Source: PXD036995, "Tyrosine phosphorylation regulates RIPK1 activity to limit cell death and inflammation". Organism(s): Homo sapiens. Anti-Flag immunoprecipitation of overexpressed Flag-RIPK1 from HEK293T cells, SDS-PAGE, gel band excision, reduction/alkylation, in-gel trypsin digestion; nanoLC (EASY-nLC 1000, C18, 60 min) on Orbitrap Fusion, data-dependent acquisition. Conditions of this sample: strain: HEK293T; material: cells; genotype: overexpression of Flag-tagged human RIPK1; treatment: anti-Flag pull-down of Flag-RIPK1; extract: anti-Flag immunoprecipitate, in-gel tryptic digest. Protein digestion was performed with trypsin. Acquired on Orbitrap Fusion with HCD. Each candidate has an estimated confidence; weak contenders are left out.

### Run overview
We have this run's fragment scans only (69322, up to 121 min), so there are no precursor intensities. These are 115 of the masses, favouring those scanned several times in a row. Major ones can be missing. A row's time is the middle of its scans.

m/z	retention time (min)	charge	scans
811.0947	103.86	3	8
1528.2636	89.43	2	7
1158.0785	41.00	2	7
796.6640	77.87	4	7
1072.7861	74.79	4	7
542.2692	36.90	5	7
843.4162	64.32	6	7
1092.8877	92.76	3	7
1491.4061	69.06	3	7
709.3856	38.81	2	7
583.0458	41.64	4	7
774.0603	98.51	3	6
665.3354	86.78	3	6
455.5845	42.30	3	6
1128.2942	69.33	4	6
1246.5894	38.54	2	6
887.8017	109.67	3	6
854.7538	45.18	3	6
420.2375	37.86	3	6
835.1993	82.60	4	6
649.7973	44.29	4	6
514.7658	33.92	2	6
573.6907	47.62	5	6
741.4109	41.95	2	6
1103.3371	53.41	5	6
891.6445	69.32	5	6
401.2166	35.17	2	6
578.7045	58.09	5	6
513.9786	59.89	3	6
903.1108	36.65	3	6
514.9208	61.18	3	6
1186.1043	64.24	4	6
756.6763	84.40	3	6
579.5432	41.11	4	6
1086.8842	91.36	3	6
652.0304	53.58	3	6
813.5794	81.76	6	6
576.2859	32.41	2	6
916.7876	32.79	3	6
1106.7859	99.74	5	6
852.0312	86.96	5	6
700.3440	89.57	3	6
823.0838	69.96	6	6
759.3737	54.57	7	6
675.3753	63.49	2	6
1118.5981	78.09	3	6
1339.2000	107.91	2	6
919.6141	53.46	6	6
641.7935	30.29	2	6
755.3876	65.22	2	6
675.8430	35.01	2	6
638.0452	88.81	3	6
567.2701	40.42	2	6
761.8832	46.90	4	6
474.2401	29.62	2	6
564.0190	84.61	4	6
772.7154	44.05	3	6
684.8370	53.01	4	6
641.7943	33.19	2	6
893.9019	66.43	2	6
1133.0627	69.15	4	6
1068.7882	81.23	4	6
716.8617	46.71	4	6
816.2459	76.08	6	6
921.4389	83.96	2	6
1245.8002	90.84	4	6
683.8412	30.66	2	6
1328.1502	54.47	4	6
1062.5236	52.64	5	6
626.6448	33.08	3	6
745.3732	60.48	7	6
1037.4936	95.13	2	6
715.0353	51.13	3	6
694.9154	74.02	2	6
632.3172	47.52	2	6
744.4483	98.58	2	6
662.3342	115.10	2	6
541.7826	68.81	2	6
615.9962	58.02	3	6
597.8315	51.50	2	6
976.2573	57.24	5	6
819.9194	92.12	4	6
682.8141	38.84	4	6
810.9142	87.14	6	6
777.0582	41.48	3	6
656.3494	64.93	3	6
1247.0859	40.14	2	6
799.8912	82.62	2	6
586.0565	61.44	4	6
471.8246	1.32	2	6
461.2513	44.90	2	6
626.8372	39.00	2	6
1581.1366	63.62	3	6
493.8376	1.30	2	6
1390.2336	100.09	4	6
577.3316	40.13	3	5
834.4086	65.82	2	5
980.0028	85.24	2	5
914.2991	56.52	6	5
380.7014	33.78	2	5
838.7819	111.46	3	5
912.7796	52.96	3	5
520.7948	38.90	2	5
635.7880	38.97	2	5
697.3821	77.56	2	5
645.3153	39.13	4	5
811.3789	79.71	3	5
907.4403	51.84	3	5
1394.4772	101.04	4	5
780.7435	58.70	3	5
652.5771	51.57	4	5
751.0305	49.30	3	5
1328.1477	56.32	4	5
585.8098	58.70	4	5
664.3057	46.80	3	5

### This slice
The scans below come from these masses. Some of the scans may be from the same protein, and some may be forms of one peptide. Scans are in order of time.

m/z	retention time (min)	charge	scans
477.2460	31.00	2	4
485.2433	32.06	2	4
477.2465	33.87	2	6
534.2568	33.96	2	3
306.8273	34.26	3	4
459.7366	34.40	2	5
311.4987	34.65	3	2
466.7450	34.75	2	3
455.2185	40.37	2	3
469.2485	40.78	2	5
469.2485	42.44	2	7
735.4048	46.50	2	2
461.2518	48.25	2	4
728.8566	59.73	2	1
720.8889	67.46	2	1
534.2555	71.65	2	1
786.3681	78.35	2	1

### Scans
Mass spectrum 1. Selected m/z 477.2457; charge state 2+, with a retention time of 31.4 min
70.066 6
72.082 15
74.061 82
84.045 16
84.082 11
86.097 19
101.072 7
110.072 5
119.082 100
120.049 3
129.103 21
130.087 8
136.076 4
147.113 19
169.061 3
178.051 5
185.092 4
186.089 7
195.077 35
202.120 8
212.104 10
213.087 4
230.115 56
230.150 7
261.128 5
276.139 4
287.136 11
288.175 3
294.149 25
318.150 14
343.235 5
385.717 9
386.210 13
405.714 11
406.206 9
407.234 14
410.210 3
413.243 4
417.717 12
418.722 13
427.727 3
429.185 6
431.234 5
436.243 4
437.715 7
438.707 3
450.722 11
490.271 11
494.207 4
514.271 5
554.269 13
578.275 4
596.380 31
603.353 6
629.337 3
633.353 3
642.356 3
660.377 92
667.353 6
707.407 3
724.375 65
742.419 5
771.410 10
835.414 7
Leading candidate: TQGLM[Oxidation]IM[Oxidation]K
Confidence in the match: secure, 99%
Lower-ranked matches: none in contention
Protein: Receptor-interacting serine/threonine-protein kinase 1 (RIPK1, Q13546)
What each peak is: 660.377 (y6-CH4SO) | 74.061 (a1) | 724.375 (y6) | 230.115 (b2) | 294.149 (y2) | 129.103 (y1-H2O) | 86.097 (immonium L/I) | 147.113 (y1) | 84.045 (immonium Q-NH3) | 318.150 (int. GLM[Oxidation]) | 407.234 (y3) | 554.269 (y4) | 490.271 (y4-CH4SO) | 84.082 (immonium K-NH3) | 287.136 (b3) | 212.104 (b2-H2O) | 202.120 (a2) | 130.087 (y1-NH3) | 101.072 (immonium Q) | 230.150 (y2-CH4SO) | 835.414 (y7-NH3) | 603.353 (y5-CH4SO) | 667.353 (y5) | 431.234 (int. GLM[Oxidation]I) | 343.235 (y3-CH4SO) | 213.087 (b2-NH3) | 276.139 (y2-H2O)

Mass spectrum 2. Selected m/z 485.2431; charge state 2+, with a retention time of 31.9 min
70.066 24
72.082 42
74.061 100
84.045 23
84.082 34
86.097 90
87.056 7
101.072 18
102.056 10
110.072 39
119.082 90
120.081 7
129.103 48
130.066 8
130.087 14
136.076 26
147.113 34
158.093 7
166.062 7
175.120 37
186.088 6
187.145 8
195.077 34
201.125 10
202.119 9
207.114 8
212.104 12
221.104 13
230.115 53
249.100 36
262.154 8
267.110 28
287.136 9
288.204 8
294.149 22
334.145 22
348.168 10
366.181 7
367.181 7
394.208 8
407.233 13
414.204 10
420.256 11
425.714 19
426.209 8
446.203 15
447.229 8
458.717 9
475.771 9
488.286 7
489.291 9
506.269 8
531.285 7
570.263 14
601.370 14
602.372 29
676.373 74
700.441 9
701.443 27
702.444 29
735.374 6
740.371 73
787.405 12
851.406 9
Relative to scan 1, this peptide measures about 15.99 Da heavier. Shared peaks include scan 1's b2, b3, y1, y2 and y3. Shifted by that mass: scan 1's y4 to 570.263, y6 to 740.371.
Leading candidate: TQGLM[Dioxidation]IM[Oxidation]K
Confidence in the match: probable, 90%
Lower-ranked matches: none in contention
Protein: Receptor-interacting serine/threonine-protein kinase 1 (RIPK1, Q13546)
What each peak is: 74.061 (a1) | 86.097 (immonium L/I) | 676.373 (y6-CH4SO) | 740.371 (y6) | 230.115 (b2) | 129.103 (y1-H2O) | 84.082 (immonium K-NH3) | 147.113 (y1) | 84.045 (immonium Q-NH3) | 334.145 (int. GLM[Dioxidation]) | 294.149 (y2) | 101.072 (immonium Q) | 570.263 (y4) | 130.087 (y1-NH3) | 407.233 (y3) | 212.104 (b2-H2O) | 851.406 (y7-NH3) | 287.136 (b3) | 202.119 (a2) | 506.269 (y4-CH4SO) | 426.209 (y7-NH3++) | 447.229 (int. GLM[Dioxidation]I)

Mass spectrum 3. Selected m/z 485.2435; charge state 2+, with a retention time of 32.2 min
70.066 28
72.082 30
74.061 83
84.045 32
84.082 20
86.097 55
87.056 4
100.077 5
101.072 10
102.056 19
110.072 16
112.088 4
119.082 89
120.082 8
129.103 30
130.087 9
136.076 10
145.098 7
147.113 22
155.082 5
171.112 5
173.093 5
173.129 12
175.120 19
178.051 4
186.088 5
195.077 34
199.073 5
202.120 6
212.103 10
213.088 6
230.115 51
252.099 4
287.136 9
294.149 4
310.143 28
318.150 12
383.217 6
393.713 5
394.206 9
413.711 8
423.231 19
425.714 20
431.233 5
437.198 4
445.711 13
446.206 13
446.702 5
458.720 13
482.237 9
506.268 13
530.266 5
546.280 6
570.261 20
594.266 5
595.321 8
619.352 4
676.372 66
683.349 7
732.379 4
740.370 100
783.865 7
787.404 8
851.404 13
The same precursor as scan 2 and at about the same time. A modification may sit on another residue here, which would move the fragments between the two sites. The peaks in common include scan 2's b2, b3, y1, y4 and y6.
Leading candidate: TQGLM[Oxidation]IM[Dioxidation]K
Confidence in the match: probable, 90%
Lower-ranked matches: none in contention
Protein: Receptor-interacting serine/threonine-protein kinase 1 (RIPK1, Q13546)
What each peak is: 740.370 (y6) | 74.061 (a1) | 676.372 (y6-CH4SO) | 86.097 (immonium L/I) | 230.115 (b2) | 84.045 (immonium Q-NH3) | 129.103 (y1-H2O) | 310.143 (y2) | 147.113 (y1) | 84.082 (immonium K-NH3) | 570.261 (y4) | 423.231 (y3) | 446.206 (int. QGLM[Oxidation]) | 506.268 (y4-CH4SO) | 851.404 (y7-NH3) | 318.150 (int. GLM[Oxidation]) | 101.072 (immonium Q) | 212.103 (b2-H2O) | 130.087 (y1-NH3) | 287.136 (b3) | 683.349 (y5) | 213.088 (b2-NH3) | 202.120 (a2) | 431.233 (int. GLM[Oxidation]I) | 619.352 (y5-CH4SO)

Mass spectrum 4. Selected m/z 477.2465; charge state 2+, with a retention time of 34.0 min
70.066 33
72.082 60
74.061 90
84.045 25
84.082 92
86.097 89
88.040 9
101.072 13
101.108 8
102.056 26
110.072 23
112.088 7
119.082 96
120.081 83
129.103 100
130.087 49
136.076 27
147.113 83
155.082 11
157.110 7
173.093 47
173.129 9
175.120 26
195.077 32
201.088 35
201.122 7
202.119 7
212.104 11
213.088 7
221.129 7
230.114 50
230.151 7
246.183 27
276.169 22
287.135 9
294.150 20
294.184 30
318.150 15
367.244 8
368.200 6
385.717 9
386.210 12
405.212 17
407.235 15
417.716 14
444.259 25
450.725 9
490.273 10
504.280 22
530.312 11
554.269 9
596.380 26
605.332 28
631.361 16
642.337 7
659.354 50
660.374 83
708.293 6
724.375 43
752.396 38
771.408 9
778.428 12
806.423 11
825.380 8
Leading candidate: TQGLMIM[Dioxidation]K
Confidence in the match: uncertain, 50%
Lower-ranked matches: TQGLM[Dioxidation]IMK [uncertain, 40%]
The site of the modification is ambiguous.
Protein: Receptor-interacting serine/threonine-protein kinase 1 (RIPK1, Q13546)
What each peak is, assuming the first: 129.103 (y1-H2O) | 84.082 (immonium K-NH3) | 74.061 (a1) | 86.097 (immonium L/I) | 147.113 (y1) | 230.114 (b2) | 130.087 (y1-NH3) | 724.375 (y6) | 84.045 (immonium Q-NH3) | 101.072 (immonium Q) | 212.104 (b2-H2O) | 554.269 (y4) | 287.135 (b3) | 101.108 (immonium K) | 202.119 (a2) | 213.088 (b2-NH3)

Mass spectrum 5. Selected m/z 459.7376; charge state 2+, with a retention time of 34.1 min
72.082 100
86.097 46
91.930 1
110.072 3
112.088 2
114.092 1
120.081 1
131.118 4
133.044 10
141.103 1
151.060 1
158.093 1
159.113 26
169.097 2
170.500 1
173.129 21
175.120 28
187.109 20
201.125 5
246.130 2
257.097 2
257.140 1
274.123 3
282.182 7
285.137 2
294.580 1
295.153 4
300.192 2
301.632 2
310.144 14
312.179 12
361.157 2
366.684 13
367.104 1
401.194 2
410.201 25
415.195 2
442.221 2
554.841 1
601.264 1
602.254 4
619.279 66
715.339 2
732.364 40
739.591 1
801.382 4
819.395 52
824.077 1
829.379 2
Leading candidate: VSLC[Carbamidomethyl]FHR
Confidence in the match: probable, 90%
Lower-ranked matches: none in contention
Protein: Receptor-interacting serine/threonine-protein kinase 1 (RIPK1, Q13546)
What each peak is: 72.082 (immonium V) | 619.279 (y4) | 819.395 (y6) | 86.097 (immonium L/I) | 732.364 (y5) | 175.120 (y1) | 159.113 (a2) | 410.201 (y6++) | 173.129 (int. SL-CO) | 187.109 (b2) | 310.144 (y4++) | 366.684 (y5++) | 312.179 (y2) | 133.044 (immonium C(cam)) | 282.182 (b3-H2O) | 201.125 (int. SL) | 602.254 (y4-NH3) | 801.382 (y6-H2O) | 295.153 (y2-NH3) | 274.123 (int. LC[Carbamidomethyl]) | 110.072 (immonium H) | 169.097 (b2-H2O) | 361.157 (int. SLC[Carbamidomethyl]) | 112.088 (immonium R-NH3) | 715.339 (y5-NH3) | 401.194 (y6-H2O++) | 246.130 (int. LC[Carbamidomethyl]-CO) | 442.221 (y3-NH3) | 301.632 (y4-NH3++) | 300.192 (b3) | 285.137 (int. FH) | 257.140 (int. FH-CO) | 601.264 (y4-H2O) | 158.093 (y1-NH3) | 120.081 (immonium F)

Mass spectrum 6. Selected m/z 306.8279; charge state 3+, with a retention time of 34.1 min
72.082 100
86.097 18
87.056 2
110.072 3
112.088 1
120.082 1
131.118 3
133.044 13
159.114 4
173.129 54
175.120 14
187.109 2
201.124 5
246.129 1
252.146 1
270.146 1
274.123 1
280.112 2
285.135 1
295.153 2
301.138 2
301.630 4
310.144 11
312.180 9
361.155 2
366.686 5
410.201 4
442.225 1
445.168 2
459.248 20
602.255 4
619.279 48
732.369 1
The same neutral mass as scan 5, in a different charge state and at about the same time. Recurring here: that scan's b2, y1, y2, y4, y4++, y5, y5++ and y6++.
Leading candidate: VSLC[Carbamidomethyl]FHR
Confidence in the match: secure, 99%
Lower-ranked matches: none in contention
Protein: Receptor-interacting serine/threonine-protein kinase 1 (RIPK1, Q13546)
What each peak is: 72.082 (immonium V) | 173.129 (int. SL-CO) | 619.279 (y4) | 459.248 (y3) | 86.097 (immonium L/I) | 175.120 (y1) | 133.044 (immonium C(cam)) | 310.144 (y4++) | 312.180 (y2) | 201.124 (int. SL) | 366.686 (y5++) | 159.114 (a2) | 301.630 (y4-NH3++) | 410.201 (y6++) | 602.255 (y4-NH3) | 110.072 (immonium H) | 295.153 (y2-NH3) | 187.109 (b2) | 361.155 (int. SLC[Carbamidomethyl]) | 445.168 (int. C[Carbamidomethyl]FH) | 274.123 (int. LC[Carbamidomethyl]) | 120.082 (immonium F) | 732.369 (y5) | 112.088 (immonium R-NH3) | 285.135 (int. FH) | 442.225 (y3-NH3) | 246.129 (int. LC[Carbamidomethyl]-CO)

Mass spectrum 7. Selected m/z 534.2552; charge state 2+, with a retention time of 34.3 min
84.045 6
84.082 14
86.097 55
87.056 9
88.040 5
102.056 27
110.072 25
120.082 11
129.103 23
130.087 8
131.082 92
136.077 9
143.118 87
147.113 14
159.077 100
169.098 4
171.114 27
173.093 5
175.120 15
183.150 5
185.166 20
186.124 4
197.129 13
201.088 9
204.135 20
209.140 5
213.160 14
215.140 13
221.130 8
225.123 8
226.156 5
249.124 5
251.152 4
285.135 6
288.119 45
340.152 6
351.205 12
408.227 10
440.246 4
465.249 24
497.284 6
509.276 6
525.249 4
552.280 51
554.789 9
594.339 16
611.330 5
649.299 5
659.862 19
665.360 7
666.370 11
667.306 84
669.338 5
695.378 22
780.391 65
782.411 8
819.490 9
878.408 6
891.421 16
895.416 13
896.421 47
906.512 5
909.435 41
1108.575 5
Leading candidate: SAELDSGGFGK
Confidence in the match: secure, 99%
Lower-ranked matches: none in contention
Protein: Receptor-interacting serine/threonine-protein kinase 1 (RIPK1, Q13546)
What each peak is: 159.077 (b2) | 131.082 (a2) | 667.306 (y7) | 780.391 (y8) | 86.097 (immonium L/I) | 552.280 (y6) | 288.119 (b3) | 909.435 (y9) | 102.056 (immonium E) | 465.249 (y5) | 129.103 (y1-H2O) | 204.135 (y2) | 891.421 (y9-H2O) | 84.082 (immonium K-NH3) | 147.113 (y1) | 351.205 (y3) | 120.082 (immonium F) | 408.227 (y4) | 201.088 (int. AE) | 130.087 (y1-NH3) | 84.045 (immonium E-H2O) | 649.299 (y7-H2O) | 173.093 (int. AE-CO) | 88.040 (immonium D) | 186.124 (y2-H2O) | 525.249 (prec-H2O++)

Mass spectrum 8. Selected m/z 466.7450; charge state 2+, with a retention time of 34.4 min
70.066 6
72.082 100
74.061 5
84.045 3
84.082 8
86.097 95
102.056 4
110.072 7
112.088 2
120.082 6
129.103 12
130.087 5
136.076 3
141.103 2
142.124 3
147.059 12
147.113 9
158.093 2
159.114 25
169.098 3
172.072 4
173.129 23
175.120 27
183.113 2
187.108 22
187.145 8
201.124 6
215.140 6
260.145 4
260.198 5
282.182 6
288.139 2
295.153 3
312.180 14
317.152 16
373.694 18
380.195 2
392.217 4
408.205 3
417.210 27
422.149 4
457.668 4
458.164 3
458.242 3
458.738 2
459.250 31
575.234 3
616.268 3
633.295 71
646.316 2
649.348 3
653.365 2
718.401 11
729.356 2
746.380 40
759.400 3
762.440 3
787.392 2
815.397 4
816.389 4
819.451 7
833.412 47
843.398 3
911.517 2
Relative to scan 6, the neutral mass is about 14.01 Da heavier. Recurring here: that scan's b2, y1, y2 and y3. Moved by the same mass, divided by the ion's charge: that scan's y4 to 633.295, y4++ to 317.152, y5 to 746.380, y5++ to 373.694, y6++ to 417.210.
Leading candidate: VSLC[Propionamide]FHR
Confidence in the match: probable, 90%
Lower-ranked matches: none in contention
Protein: Receptor-interacting serine/threonine-protein kinase 1 (RIPK1, Q13546)
What each peak is: 72.082 (immonium V) | 86.097 (immonium L/I) | 633.295 (y4) | 833.412 (y6) | 746.380 (y5) | 459.250 (y3) | 417.210 (y6++) | 175.120 (y1) | 159.114 (a2) | 173.129 (int. SL-CO) | 187.108 (b2) | 373.694 (y5++) | 317.152 (y4++) | 312.180 (y2) | 110.072 (immonium H) | 120.082 (immonium F) | 201.124 (int. SL) | 282.182 (b3-H2O) | 816.389 (y6-NH3) | 260.145 (int. LC[Propionamide]-CO) | 815.397 (y6-H2O) | 616.268 (y4-NH3) | 169.098 (b2-H2O) | 408.205 (y6-H2O++) | 295.153 (y2-NH3) | 729.356 (y5-NH3) | 288.139 (int. LC[Propionamide]) | 158.093 (y1-NH3) | 112.088 (immonium R-NH3) | 183.113 (int. SL-H2O)

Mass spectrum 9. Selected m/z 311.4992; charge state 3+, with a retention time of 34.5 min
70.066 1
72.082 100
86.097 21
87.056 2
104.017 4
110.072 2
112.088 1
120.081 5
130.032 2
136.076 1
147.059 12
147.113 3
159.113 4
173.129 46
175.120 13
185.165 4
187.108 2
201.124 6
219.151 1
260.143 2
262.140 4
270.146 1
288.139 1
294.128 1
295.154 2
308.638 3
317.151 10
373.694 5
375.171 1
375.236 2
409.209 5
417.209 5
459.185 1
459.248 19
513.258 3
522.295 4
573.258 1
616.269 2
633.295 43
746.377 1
Same neutral mass as scan 8, at another charge and at about the same time. The peaks in common include that scan's b2, y1, y3, y4, y4++, y5, y5++ and y6++.
Leading candidate: VSLC[Propionamide]FHR
Confidence in the match: probable, 90%
Lower-ranked matches: none in contention
Protein: Receptor-interacting serine/threonine-protein kinase 1 (RIPK1, Q13546)
What each peak is: 72.082 (immonium V) | 173.129 (int. SL-CO) | 633.295 (y4) | 86.097 (immonium L/I) | 459.248 (y3) | 175.120 (y1) | 317.151 (y4++) | 201.124 (int. SL) | 120.081 (immonium F) | 373.694 (y5++) | 417.209 (y6++) | 159.113 (a2) | 308.638 (y4-NH3++) | 616.269 (y4-NH3) | 110.072 (immonium H) | 260.143 (int. LC[Propionamide]-CO) | 295.154 (y2-NH3) | 187.108 (b2) | 288.139 (int. LC[Propionamide]) | 375.171 (int. SLC[Propionamide]) | 459.185 (int. C[Propionamide]FH) | 112.088 (immonium R-NH3) | 746.377 (y5)

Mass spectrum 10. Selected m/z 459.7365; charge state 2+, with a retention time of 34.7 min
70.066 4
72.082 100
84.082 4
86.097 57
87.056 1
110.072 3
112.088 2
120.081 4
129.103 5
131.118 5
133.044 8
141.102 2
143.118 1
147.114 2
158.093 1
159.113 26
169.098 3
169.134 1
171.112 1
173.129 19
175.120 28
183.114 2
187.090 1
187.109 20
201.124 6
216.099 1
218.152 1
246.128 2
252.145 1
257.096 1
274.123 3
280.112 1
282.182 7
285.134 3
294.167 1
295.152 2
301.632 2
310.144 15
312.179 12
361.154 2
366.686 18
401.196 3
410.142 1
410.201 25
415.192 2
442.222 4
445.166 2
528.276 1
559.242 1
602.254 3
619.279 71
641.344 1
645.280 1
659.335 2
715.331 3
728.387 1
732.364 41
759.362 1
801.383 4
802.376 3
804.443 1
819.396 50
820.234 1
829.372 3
The same precursor as scan 5. Recurring here: scan 5's y1, y2, y4, y4++, y5, y5++, y6 and y6++.
Leading candidate: VSLC[Carbamidomethyl]FHR
Confidence in the match: probable, 95%
Lower-ranked matches: none in contention
Protein: Receptor-interacting serine/threonine-protein kinase 1 (RIPK1, Q13546)
What each peak is: 72.082 (immonium V) | 619.279 (y4) | 86.097 (immonium L/I) | 819.396 (y6) | 732.364 (y5) | 175.120 (y1) | 159.113 (a2) | 410.201 (y6++) | 187.109 (b2) | 173.129 (int. SL-CO) | 366.686 (y5++) | 310.144 (y4++) | 312.179 (y2) | 133.044 (immonium C(cam)) | 282.182 (b3-H2O) | 201.124 (int. SL) | 120.081 (immonium F) | 801.383 (y6-H2O) | 442.222 (y3-NH3) | 602.254 (y4-NH3) | 110.072 (immonium H) | 715.331 (y5-NH3) | 802.376 (y6-NH3) | 274.123 (int. LC[Carbamidomethyl]) | 285.134 (int. FH) | 401.196 (y6-H2O++) | 169.098 (b2-H2O) | 295.152 (y2-NH3) | 361.154 (int. SLC[Carbamidomethyl]) | 112.088 (immonium R-NH3) | 183.114 (int. SL-H2O) | 246.128 (int. LC[Carbamidomethyl]-CO) | 445.166 (int. C[Carbamidomethyl]FH) | 301.632 (y4-NH3++) | 158.093 (y1-NH3) | 294.167 (y2-H2O)

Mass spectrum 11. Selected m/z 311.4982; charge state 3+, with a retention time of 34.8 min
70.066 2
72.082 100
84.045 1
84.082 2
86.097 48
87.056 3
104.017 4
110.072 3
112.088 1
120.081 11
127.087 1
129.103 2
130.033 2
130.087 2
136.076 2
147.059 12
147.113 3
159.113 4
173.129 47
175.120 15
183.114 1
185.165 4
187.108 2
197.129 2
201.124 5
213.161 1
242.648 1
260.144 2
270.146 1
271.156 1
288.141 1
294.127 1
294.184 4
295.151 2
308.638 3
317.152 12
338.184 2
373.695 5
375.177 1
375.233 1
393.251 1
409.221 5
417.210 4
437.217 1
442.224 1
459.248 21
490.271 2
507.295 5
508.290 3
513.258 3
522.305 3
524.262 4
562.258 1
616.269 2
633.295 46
Same neutral mass as scan 8, in a different charge state and at about the same time. The peaks in common include that scan's b2, y1, y3, y4, y4++, y5++ and y6++.
Leading candidate: VSLC[Propionamide]FHR
Confidence in the match: probable, 90%
Lower-ranked matches: none in contention
Protein: Receptor-interacting serine/threonine-protein kinase 1 (RIPK1, Q13546)
What each peak is: 72.082 (immonium V) | 86.097 (immonium L/I) | 173.129 (int. SL-CO) | 633.295 (y4) | 459.248 (y3) | 175.120 (y1) | 317.152 (y4++) | 120.081 (immonium F) | 201.124 (int. SL) | 373.695 (y5++) | 417.210 (y6++) | 159.113 (a2) | 308.638 (y4-NH3++) | 110.072 (immonium H) | 616.269 (y4-NH3) | 260.144 (int. LC[Propionamide]-CO) | 187.108 (b2) | 295.151 (y2-NH3) | 112.088 (immonium R-NH3) | 183.114 (int. SL-H2O) | 442.224 (y3-NH3) | 288.141 (int. LC[Propionamide])

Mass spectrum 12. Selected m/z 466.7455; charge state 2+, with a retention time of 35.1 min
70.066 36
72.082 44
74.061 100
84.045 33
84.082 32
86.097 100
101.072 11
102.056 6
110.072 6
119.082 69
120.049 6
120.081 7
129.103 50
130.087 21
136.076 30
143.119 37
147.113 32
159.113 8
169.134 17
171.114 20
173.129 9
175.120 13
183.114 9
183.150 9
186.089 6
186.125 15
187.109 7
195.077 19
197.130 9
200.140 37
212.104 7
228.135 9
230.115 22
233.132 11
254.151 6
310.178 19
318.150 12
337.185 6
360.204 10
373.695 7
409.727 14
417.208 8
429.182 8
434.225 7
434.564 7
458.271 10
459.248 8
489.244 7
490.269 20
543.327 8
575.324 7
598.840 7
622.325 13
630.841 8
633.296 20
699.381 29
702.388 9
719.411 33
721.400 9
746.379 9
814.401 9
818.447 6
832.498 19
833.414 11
The same neutral mass as scan 9, in a different charge state. Recurring here: scan 9's b2, y1, y3, y4, y5, y5++ and y6++.
Leading candidate: VSLC[Propionamide]FHR
Confidence in the match: favoured, 75%
Lower-ranked matches: none in contention
Protein: Receptor-interacting serine/threonine-protein kinase 1 (RIPK1, Q13546), if the peptide is right
What each peak is: 86.097 (immonium L/I) | 72.082 (immonium V) | 633.296 (y4) | 175.120 (y1) | 833.414 (y6) | 746.379 (y5) | 459.248 (y3) | 159.113 (a2) | 417.208 (y6++) | 120.081 (immonium F) | 373.695 (y5++) | 187.109 (b2) | 110.072 (immonium H)

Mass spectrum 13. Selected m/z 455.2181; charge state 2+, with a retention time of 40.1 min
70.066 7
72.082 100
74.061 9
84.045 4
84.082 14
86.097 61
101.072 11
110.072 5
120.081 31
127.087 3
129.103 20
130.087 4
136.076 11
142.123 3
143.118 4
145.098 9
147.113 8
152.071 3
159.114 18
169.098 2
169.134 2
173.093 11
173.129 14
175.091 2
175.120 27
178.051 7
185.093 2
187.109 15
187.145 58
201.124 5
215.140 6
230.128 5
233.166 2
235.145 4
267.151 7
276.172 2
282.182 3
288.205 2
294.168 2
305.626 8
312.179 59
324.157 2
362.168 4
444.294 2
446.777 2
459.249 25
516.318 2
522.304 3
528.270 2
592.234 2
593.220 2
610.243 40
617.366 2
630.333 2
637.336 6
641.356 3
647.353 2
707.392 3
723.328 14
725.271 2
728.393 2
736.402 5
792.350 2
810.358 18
Relative to scan 10, the neutral mass is about 9.04 Da lighter. Recurring here: that scan's b2, y1 and y2. Shifted by that mass, divided by the ion's charge: scan 10's y4 to 610.243, y4++ to 305.626, y5 to 723.328, y5++ to 362.168, y6 to 810.358.
Leading candidate: VSLC[Trioxidation]FHR
Confidence in the match: probable, 90%
Lower-ranked matches: none in contention
Protein: Receptor-interacting serine/threonine-protein kinase 1 (RIPK1, Q13546)
What each peak is: 72.082 (immonium V) | 86.097 (immonium L/I) | 312.179 (y2) | 610.243 (y4) | 120.081 (immonium F) | 175.120 (y1) | 459.249 (y3) | 159.114 (a2) | 810.358 (y6) | 187.109 (b2) | 723.328 (y5) | 173.129 (int. SL-CO) | 305.626 (y4++) | 110.072 (immonium H) | 201.124 (int. SL) | 362.168 (y5++) | 282.182 (b3-H2O) | 169.098 (b2-H2O) | 294.168 (y2-H2O) | 592.234 (y4-H2O) | 792.350 (y6-H2O) | 593.220 (y4-NH3)

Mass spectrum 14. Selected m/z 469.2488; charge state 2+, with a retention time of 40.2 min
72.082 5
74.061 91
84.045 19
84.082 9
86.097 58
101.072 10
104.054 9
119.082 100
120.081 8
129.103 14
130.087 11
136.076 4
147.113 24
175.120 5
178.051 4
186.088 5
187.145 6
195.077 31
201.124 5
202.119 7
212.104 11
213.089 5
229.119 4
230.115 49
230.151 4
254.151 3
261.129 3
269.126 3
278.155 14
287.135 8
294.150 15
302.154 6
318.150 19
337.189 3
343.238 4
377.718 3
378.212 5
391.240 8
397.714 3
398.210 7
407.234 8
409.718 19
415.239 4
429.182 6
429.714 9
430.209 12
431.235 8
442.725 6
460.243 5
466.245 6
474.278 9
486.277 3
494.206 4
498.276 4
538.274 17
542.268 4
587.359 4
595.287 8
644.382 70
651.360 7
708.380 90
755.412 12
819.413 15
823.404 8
Against scan 1, the neutral mass is about 15.99 Da lighter. Recurring here: that scan's b2, b3 and y1. Moved by the same mass: that scan's y2 to 278.155, y3 to 391.240, y4 to 538.274, y5 to 651.360, y6 to 708.380.
Leading candidate: TQGLM[Oxidation]IMK
Confidence in the match: favoured, 75%
Lower-ranked matches: TQGLMIM[Oxidation]K [outside chance, 25%]
The site of the modification is ambiguous.
Protein: Receptor-interacting serine/threonine-protein kinase 1 (RIPK1, Q13546)
What each peak is, assuming the first: 74.061 (a1) | 708.380 (y6) | 644.382 (y6-CH4SO) | 86.097 (immonium L/I) | 230.115 (b2) | 147.113 (y1) | 318.150 (int. GLM[Oxidation]) | 84.045 (immonium Q-NH3) | 538.274 (y4) | 819.413 (y7-NH3) | 278.155 (y2) | 129.103 (y1-H2O) | 130.087 (y1-NH3) | 212.104 (b2-H2O) | 101.072 (immonium Q) | 104.054 (immonium M) | 474.278 (y4-CH4SO) | 84.082 (immonium K-NH3) | 391.240 (y3) | 431.235 (int. GLM[Oxidation]I) | 287.135 (b3) | 202.119 (a2) | 651.360 (y5) | 213.089 (b2-NH3) | 460.243 (prec-H2O++) | 186.088 (int. QG) | 587.359 (y5-CH4SO) | 261.129 (y2-NH3) | 269.126 (b3-H2O)

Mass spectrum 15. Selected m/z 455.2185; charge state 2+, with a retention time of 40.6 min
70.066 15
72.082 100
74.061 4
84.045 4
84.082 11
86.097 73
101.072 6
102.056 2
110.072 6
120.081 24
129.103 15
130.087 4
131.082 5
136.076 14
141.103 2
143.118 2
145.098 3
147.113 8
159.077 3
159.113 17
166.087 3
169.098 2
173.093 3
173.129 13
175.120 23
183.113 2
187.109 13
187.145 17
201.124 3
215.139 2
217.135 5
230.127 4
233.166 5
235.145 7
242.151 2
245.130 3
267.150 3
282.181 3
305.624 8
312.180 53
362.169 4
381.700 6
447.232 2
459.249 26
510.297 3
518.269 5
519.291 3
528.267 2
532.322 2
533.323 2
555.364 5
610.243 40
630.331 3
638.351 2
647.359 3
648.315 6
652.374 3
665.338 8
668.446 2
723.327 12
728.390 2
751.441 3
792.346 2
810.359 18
Same precursor as scan 13. Recurring here: scan 13's y1, y2, y3, y4, y4++, y5, y5++ and y6.
Leading candidate: VSLC[Trioxidation]FHR
Confidence in the match: probable, 90%
Lower-ranked matches: none in contention
Protein: Receptor-interacting serine/threonine-protein kinase 1 (RIPK1, Q13546)
What each peak is: 72.082 (immonium V) | 86.097 (immonium L/I) | 312.180 (y2) | 610.243 (y4) | 459.249 (y3) | 120.081 (immonium F) | 175.120 (y1) | 810.359 (y6) | 159.113 (a2) | 173.129 (int. SL-CO) | 187.109 (b2) | 723.327 (y5) | 305.624 (y4++) | 110.072 (immonium H) | 362.169 (y5++) | 282.181 (b3-H2O) | 201.124 (int. SL) | 169.098 (b2-H2O) | 792.346 (y6-H2O) | 183.113 (int. SL-H2O)

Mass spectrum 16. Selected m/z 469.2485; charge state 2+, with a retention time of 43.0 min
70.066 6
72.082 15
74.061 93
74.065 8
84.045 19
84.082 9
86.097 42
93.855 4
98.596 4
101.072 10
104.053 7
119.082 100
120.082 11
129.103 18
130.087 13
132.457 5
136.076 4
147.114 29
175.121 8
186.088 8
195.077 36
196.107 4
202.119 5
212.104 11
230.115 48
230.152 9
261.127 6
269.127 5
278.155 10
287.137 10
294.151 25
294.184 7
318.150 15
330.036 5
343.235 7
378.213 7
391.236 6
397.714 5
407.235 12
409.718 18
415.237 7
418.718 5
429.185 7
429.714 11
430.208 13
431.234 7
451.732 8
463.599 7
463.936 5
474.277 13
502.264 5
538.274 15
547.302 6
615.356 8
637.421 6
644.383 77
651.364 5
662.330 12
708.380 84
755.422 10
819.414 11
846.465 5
Compared with scan 1, the neutral mass is about 15.99 Da lighter. Recurring here: that scan's b2, b3, y1, y2 and y3. Moved by the same mass: scan 1's y4 to 538.274, y5 to 651.364, y6 to 708.380.
Leading candidate: TQGLMIM[Oxidation]K
Confidence in the match: probable, 90%
Lower-ranked matches: TQGLM[Oxidation]IMK [outside chance, 10%]
The site of the modification is ambiguous.
Protein: Receptor-interacting serine/threonine-protein kinase 1 (RIPK1, Q13546)
What each peak is, assuming the first: 74.061 (a1) | 708.380 (y6) | 644.383 (y6-CH4SO) | 230.115 (b2) | 86.097 (immonium L/I) | 147.114 (y1) | 294.151 (y2) | 84.045 (immonium Q-NH3) | 129.103 (y1-H2O) | 538.274 (y4) | 130.087 (y1-NH3) | 474.277 (y4-CH4SO) | 407.235 (y3) | 212.104 (b2-H2O) | 819.414 (y7-NH3) | 287.137 (b3) | 101.072 (immonium Q) | 84.082 (immonium K-NH3) | 230.152 (y2-CH4SO) | 186.088 (int. QG) | 343.235 (y3-CH4SO) | 104.053 (immonium M) | 415.237 (int. GLMI) | 261.127 (y4-NH3++) | 202.119 (a2) | 651.364 (y5) | 269.127 (b3-H2O)

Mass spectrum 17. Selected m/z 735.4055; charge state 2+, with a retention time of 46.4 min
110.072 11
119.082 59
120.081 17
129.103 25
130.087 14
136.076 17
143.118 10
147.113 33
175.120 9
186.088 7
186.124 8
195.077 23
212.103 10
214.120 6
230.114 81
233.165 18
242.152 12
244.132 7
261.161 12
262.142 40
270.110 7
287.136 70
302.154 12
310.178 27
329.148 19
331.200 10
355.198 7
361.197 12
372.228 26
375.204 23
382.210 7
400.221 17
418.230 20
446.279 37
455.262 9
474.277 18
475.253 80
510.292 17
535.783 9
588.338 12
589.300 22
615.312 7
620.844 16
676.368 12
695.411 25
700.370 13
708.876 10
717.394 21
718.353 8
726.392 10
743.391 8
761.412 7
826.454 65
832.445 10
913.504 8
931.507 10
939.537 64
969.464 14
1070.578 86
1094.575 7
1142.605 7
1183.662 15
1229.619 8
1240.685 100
Against scan 1, this peptide measures about 516.32 Da heavier. Shared peaks include scan 1's b2, b3 and y1. Shifted by that mass: that scan's y4 to 1070.578 (y8 here), y5 to 1183.662 (y9 here), y6 to 1240.685 (y10 here).
Leading candidate: TQGLMIMK[Carbamidomethyl]TVYK
Confidence in the match: favoured, 75%
Lower-ranked matches: none in contention
Protein: Receptor-interacting serine/threonine-protein kinase 1 (RIPK1, Q13546), if the peptide is right
What each peak is: 1240.685 (y10) | 1070.578 (y8) | 230.114 (b2) | 287.136 (b3) | 826.454 (y6) | 939.537 (y7) | 147.113 (y1) | 310.178 (y2) | 372.228 (a4) | 129.103 (y1-H2O) | 695.411 (y5) | 400.221 (b4) | 510.292 (y4) | 136.076 (immonium Y) | 620.844 (y10++) | 1183.662 (y9) | 130.087 (y1-NH3) | 302.154 (int. GLM) | 676.368 (y11-NH3++) | 212.103 (b2-H2O) | 726.392 (prec-H2O++) | 186.088 (int. QG) | 382.210 (b4-H2O) | 1142.605 (b10-H2O) | 270.110 (b3-NH3)

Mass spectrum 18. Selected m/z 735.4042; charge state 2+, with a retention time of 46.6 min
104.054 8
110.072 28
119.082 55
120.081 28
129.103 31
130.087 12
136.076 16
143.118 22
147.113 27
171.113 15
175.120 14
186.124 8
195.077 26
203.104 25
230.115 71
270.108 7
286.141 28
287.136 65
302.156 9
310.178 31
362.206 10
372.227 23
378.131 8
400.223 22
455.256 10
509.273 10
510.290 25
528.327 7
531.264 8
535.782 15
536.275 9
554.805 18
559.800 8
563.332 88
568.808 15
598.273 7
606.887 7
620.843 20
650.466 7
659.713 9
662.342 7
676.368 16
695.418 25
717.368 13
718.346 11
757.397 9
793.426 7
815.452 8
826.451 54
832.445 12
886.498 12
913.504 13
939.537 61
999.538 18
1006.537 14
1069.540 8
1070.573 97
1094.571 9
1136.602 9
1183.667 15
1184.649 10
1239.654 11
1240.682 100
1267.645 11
Relative to scan 1, this peptide measures about 516.32 Da heavier. Recurring here: that scan's b2, b3 and y1. Shifted by that mass: scan 1's y4 to 1070.573 (y8 here), y5 to 1183.667 (y9 here), y6 to 1240.682 (y10 here).
Leading candidate: TQGLMIMK[Carbamidomethyl]TVYK
Confidence in the match: favoured, 75%
Lower-ranked matches: none in contention
Protein: Receptor-interacting serine/threonine-protein kinase 1 (RIPK1, Q13546), if the peptide is right
What each peak is: 1240.682 (y10) | 1070.573 (y8) | 230.115 (b2) | 287.136 (b3) | 939.537 (y7) | 826.451 (y6) | 310.178 (y2) | 129.103 (y1-H2O) | 147.113 (y1) | 695.418 (y5) | 510.290 (y4) | 372.227 (a4) | 143.118 (int. GL-CO) | 400.223 (b4) | 620.843 (y10++) | 676.368 (y11-NH3++) | 136.076 (immonium Y) | 1183.667 (y9) | 171.113 (int. GL) | 535.782 (y8++) | 130.087 (y1-NH3) | 302.156 (int. GLM) | 104.054 (immonium M) | 531.264 (b5) | 662.342 (b11++) | 270.108 (b3-NH3)

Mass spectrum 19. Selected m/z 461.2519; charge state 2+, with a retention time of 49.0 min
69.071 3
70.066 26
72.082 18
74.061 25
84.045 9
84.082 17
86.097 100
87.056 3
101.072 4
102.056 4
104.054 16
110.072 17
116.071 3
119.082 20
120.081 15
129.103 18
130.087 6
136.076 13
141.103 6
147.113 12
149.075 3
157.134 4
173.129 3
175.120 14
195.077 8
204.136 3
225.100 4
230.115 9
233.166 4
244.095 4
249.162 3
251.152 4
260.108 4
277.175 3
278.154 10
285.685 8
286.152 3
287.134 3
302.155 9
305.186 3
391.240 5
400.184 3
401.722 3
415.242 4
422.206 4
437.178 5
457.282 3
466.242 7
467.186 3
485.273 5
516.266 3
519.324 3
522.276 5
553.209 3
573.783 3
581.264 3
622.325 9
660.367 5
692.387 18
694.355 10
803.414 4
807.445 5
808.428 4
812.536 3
Relative to scan 16, this peptide measures about 15.99 Da lighter. The peaks in common include that scan's b2, b3 and y1. Shifted by that mass: scan 16's y2 to 278.154, y3 to 391.240, y4 to 522.276, y6 to 692.387.
Leading candidate: TQGLMIMK
Confidence in the match: secure, 99%
Lower-ranked matches: none in contention
Protein: Receptor-interacting serine/threonine-protein kinase 1 (RIPK1, Q13546)
What each peak is: 86.097 (immonium L/I) | 74.061 (a1) | 129.103 (y1-H2O) | 692.387 (y6) | 84.082 (immonium K-NH3) | 104.054 (immonium M) | 147.113 (y1) | 278.154 (y2) | 230.115 (b2) | 302.155 (int. GLM) | 84.045 (immonium Q-NH3) | 130.087 (y1-NH3) | 391.240 (y3) | 522.276 (y4) | 803.414 (y7-NH3) | 101.072 (immonium Q) | 287.134 (b3)

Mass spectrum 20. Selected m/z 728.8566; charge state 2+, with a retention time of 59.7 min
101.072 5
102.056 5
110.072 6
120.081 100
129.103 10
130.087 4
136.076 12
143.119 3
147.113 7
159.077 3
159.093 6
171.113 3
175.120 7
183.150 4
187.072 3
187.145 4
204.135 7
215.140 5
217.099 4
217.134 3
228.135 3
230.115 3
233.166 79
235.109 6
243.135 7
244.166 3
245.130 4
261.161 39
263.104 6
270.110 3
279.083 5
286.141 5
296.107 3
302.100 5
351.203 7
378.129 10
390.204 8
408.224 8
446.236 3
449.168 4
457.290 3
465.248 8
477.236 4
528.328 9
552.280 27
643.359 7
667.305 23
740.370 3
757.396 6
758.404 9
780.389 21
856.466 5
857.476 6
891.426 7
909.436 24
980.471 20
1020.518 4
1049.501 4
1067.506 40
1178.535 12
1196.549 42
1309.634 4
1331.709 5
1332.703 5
Compared with scan 7, this peptide measures about 389.20 Da heavier. Recurring here: that scan's y2, y3, y4, y5, y6, y7, y8 and y9.
Leading candidate: FLESAELDSGGFGK
Confidence in the match: secure, 99%
Lower-ranked matches: none in contention
Protein: Receptor-interacting serine/threonine-protein kinase 1 (RIPK1, Q13546)
What each peak is: 120.081 (immonium F) | 233.166 (a2) | 1196.549 (y12) | 1067.506 (y11) | 261.161 (b2) | 552.280 (y6) | 909.436 (y9) | 667.305 (y7) | 780.389 (y8) | 980.471 (y10) | 1178.535 (y12-H2O) | 129.103 (y1-H2O) | 465.248 (y5) | 408.224 (y4) | 390.204 (b3) | 891.426 (y9-H2O) | 204.135 (y2) | 147.113 (y1) | 351.203 (y3) | 243.135 (int. LE) | 102.056 (immonium E) | 215.140 (int. LE-CO) | 130.087 (y1-NH3) | 1309.634 (y13) | 477.236 (b4) | 1049.501 (y11-H2O) | 159.077 (int. SA)

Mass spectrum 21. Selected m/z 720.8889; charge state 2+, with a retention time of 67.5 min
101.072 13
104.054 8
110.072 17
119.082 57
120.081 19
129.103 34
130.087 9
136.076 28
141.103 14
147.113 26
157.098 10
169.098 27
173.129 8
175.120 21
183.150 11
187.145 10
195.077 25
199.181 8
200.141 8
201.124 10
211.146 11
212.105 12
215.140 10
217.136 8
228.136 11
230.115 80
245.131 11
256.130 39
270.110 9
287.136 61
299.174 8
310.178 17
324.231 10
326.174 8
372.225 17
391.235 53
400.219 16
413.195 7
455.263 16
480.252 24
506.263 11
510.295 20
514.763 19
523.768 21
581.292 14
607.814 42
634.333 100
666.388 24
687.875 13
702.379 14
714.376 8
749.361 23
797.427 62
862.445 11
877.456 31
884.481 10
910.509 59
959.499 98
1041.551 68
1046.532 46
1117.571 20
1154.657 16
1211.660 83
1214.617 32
Against scan 19, this peptide measures about 519.27 Da heavier. Shared peaks include scan 19's b2, b3 and y1. Shifted by that mass: that scan's y2 to 797.427 (y6 here), y3 to 910.509 (y7 here), y4 to 1041.551 (y8 here), y6 to 1211.660 (y10 here).
Leading candidate: TQGLMIMK[Formyl]TVYK
Confidence in the match: probable, 90%
Lower-ranked matches: none in contention
Protein: Receptor-interacting serine/threonine-protein kinase 1 (RIPK1, Q13546)
What each peak is: 1211.660 (y10) | 230.115 (b2) | 1041.551 (y8) | 797.427 (y6) | 287.136 (b3) | 910.509 (y7) | 391.235 (y3-H2O) | 129.103 (y1-H2O) | 136.076 (immonium Y) | 147.113 (y1) | 666.388 (y5) | 510.295 (y4) | 310.178 (y2) | 372.225 (a4) | 400.219 (b4) | 101.072 (immonium Q) | 212.105 (b2-H2O) | 130.087 (y1-NH3) | 270.110 (b3-NH3) | 299.174 (int. QGL) | 104.054 (immonium M)

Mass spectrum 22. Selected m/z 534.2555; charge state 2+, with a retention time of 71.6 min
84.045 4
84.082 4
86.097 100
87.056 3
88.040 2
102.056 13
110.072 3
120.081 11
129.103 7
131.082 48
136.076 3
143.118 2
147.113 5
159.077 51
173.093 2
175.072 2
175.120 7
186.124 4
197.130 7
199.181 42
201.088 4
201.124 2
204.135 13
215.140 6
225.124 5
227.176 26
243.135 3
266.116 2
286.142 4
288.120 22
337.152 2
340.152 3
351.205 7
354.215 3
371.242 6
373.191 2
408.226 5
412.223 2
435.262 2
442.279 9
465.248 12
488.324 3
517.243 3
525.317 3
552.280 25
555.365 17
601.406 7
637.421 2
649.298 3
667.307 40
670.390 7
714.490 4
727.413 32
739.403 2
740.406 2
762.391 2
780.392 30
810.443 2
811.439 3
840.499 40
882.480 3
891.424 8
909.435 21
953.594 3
The same precursor as scan 7, but 37 min later. Shared peaks include that scan's y2, y3, y4, y5, y6, y7, y8 and y9.
Leading candidate: SAELDSGGFGK
Confidence in the match: secure, 99%
Lower-ranked matches: none in contention
Protein: Receptor-interacting serine/threonine-protein kinase 1 (RIPK1, Q13546)
What each peak is: 86.097 (immonium L/I) | 159.077 (b2) | 131.082 (a2) | 667.307 (y7) | 780.392 (y8) | 552.280 (y6) | 288.120 (b3) | 909.435 (y9) | 102.056 (immonium E) | 204.135 (y2) | 465.248 (y5) | 120.081 (immonium F) | 891.424 (y9-H2O) | 129.103 (y1-H2O) | 351.205 (y3) | 215.140 (int. EL-CO) | 147.113 (y1) | 408.226 (y4) | 225.124 (int. EL-H2O) | 201.088 (int. AE) | 84.082 (immonium K-NH3) | 84.045 (immonium E-H2O) | 186.124 (y2-H2O) | 649.298 (y7-H2O) | 243.135 (int. EL) | 173.093 (int. AE-CO) | 88.040 (immonium D)

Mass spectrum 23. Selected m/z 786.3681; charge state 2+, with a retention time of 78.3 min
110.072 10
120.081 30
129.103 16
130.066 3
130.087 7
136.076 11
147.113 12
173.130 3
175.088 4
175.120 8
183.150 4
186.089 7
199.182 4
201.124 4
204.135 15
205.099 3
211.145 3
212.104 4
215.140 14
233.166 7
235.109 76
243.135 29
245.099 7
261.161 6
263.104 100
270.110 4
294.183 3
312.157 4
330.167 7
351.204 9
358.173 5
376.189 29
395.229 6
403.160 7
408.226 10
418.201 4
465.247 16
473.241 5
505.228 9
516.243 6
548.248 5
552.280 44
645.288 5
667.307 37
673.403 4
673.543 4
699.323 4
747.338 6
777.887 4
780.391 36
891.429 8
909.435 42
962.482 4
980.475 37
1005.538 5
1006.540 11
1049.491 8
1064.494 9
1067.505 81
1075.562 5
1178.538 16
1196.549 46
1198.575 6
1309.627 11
Compared with scan 20, this peptide measures about 115.02 Da heavier. Shared peaks include scan 20's y6, y7, y8, y9, y10, y11, y12 and y13. Moved by the same mass: scan 20's b2 to 376.189 (b3 here), b3 to 505.228 (b4 here).
Leading candidate: DFLESAELDSGGFGK
Confidence in the match: secure, 99%
Lower-ranked matches: none in contention
Protein: Receptor-interacting serine/threonine-protein kinase 1 (RIPK1, Q13546)
What each peak is: 263.104 (b2) | 1067.505 (y11) | 235.109 (a2) | 1196.549 (y12) | 552.280 (y6) | 909.435 (y9) | 980.475 (y10) | 667.307 (y7) | 780.391 (y8) | 120.081 (immonium F) | 243.135 (int. LE) | 376.189 (b3) | 129.103 (y1-H2O) | 1178.538 (y12-H2O) | 465.247 (y5) | 204.135 (y2) | 215.140 (int. LE-CO) | 147.113 (y1) | 1309.627 (y13) | 408.226 (y4) | 351.204 (y3) | 505.228 (b4) | 1049.491 (y11-H2O) | 891.429 (y9-H2O) | 330.167 (int. LES) | 130.087 (y1-NH3) | 233.166 (int. FL-CO) | 261.161 (int. FL) | 645.288 (b6-H2O) | 312.157 (int. LES-H2O) | 205.099 (int. GF)

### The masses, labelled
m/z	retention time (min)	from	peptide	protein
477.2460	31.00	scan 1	TQGLM[Oxidation]IM[Oxidation]K	RIPK1
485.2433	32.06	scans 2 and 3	TQGLM[Oxidation]IM[Dioxidation]K	RIPK1
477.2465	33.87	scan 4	TQGLMIM[Dioxidation]K (site uncertain)	RIPK1
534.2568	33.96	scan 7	SAELDSGGFGK	RIPK1
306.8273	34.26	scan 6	VSLC[Carbamidomethyl]FHR	RIPK1
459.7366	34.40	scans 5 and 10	VSLC[Carbamidomethyl]FHR	RIPK1
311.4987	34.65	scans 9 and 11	VSLC[Propionamide]FHR	RIPK1
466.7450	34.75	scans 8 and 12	VSLC[Propionamide]FHR	RIPK1
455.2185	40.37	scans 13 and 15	VSLC[Trioxidation]FHR	RIPK1
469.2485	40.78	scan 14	TQGLM[Oxidation]IMK (site uncertain)	RIPK1
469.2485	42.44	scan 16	TQGLMIM[Oxidation]K (site uncertain)	RIPK1
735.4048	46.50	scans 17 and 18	TQGLMIMK[Carbamidomethyl]TVYK (uncertain)	RIPK1, if the peptide is right
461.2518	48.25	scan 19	TQGLMIMK	RIPK1
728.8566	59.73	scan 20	FLESAELDSGGFGK	RIPK1
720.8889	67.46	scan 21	TQGLMIMK[Formyl]TVYK	RIPK1
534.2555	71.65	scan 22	SAELDSGGFGK	RIPK1
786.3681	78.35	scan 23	DFLESAELDSGGFGK	RIPK1

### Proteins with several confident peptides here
- Scans 1, 2, 3, 4, 5, 6, 7, 8, 9, 10, 11, 13, 14, 15, 16, 19, 20, 21, 22 and 23: 6 peptides of Receptor-interacting serine/threonine-protein kinase 1 (RIPK1, Q13546). These scans cover residues 16-49 of its 671 residues. Scans 12, 17 and 18 may belong here too.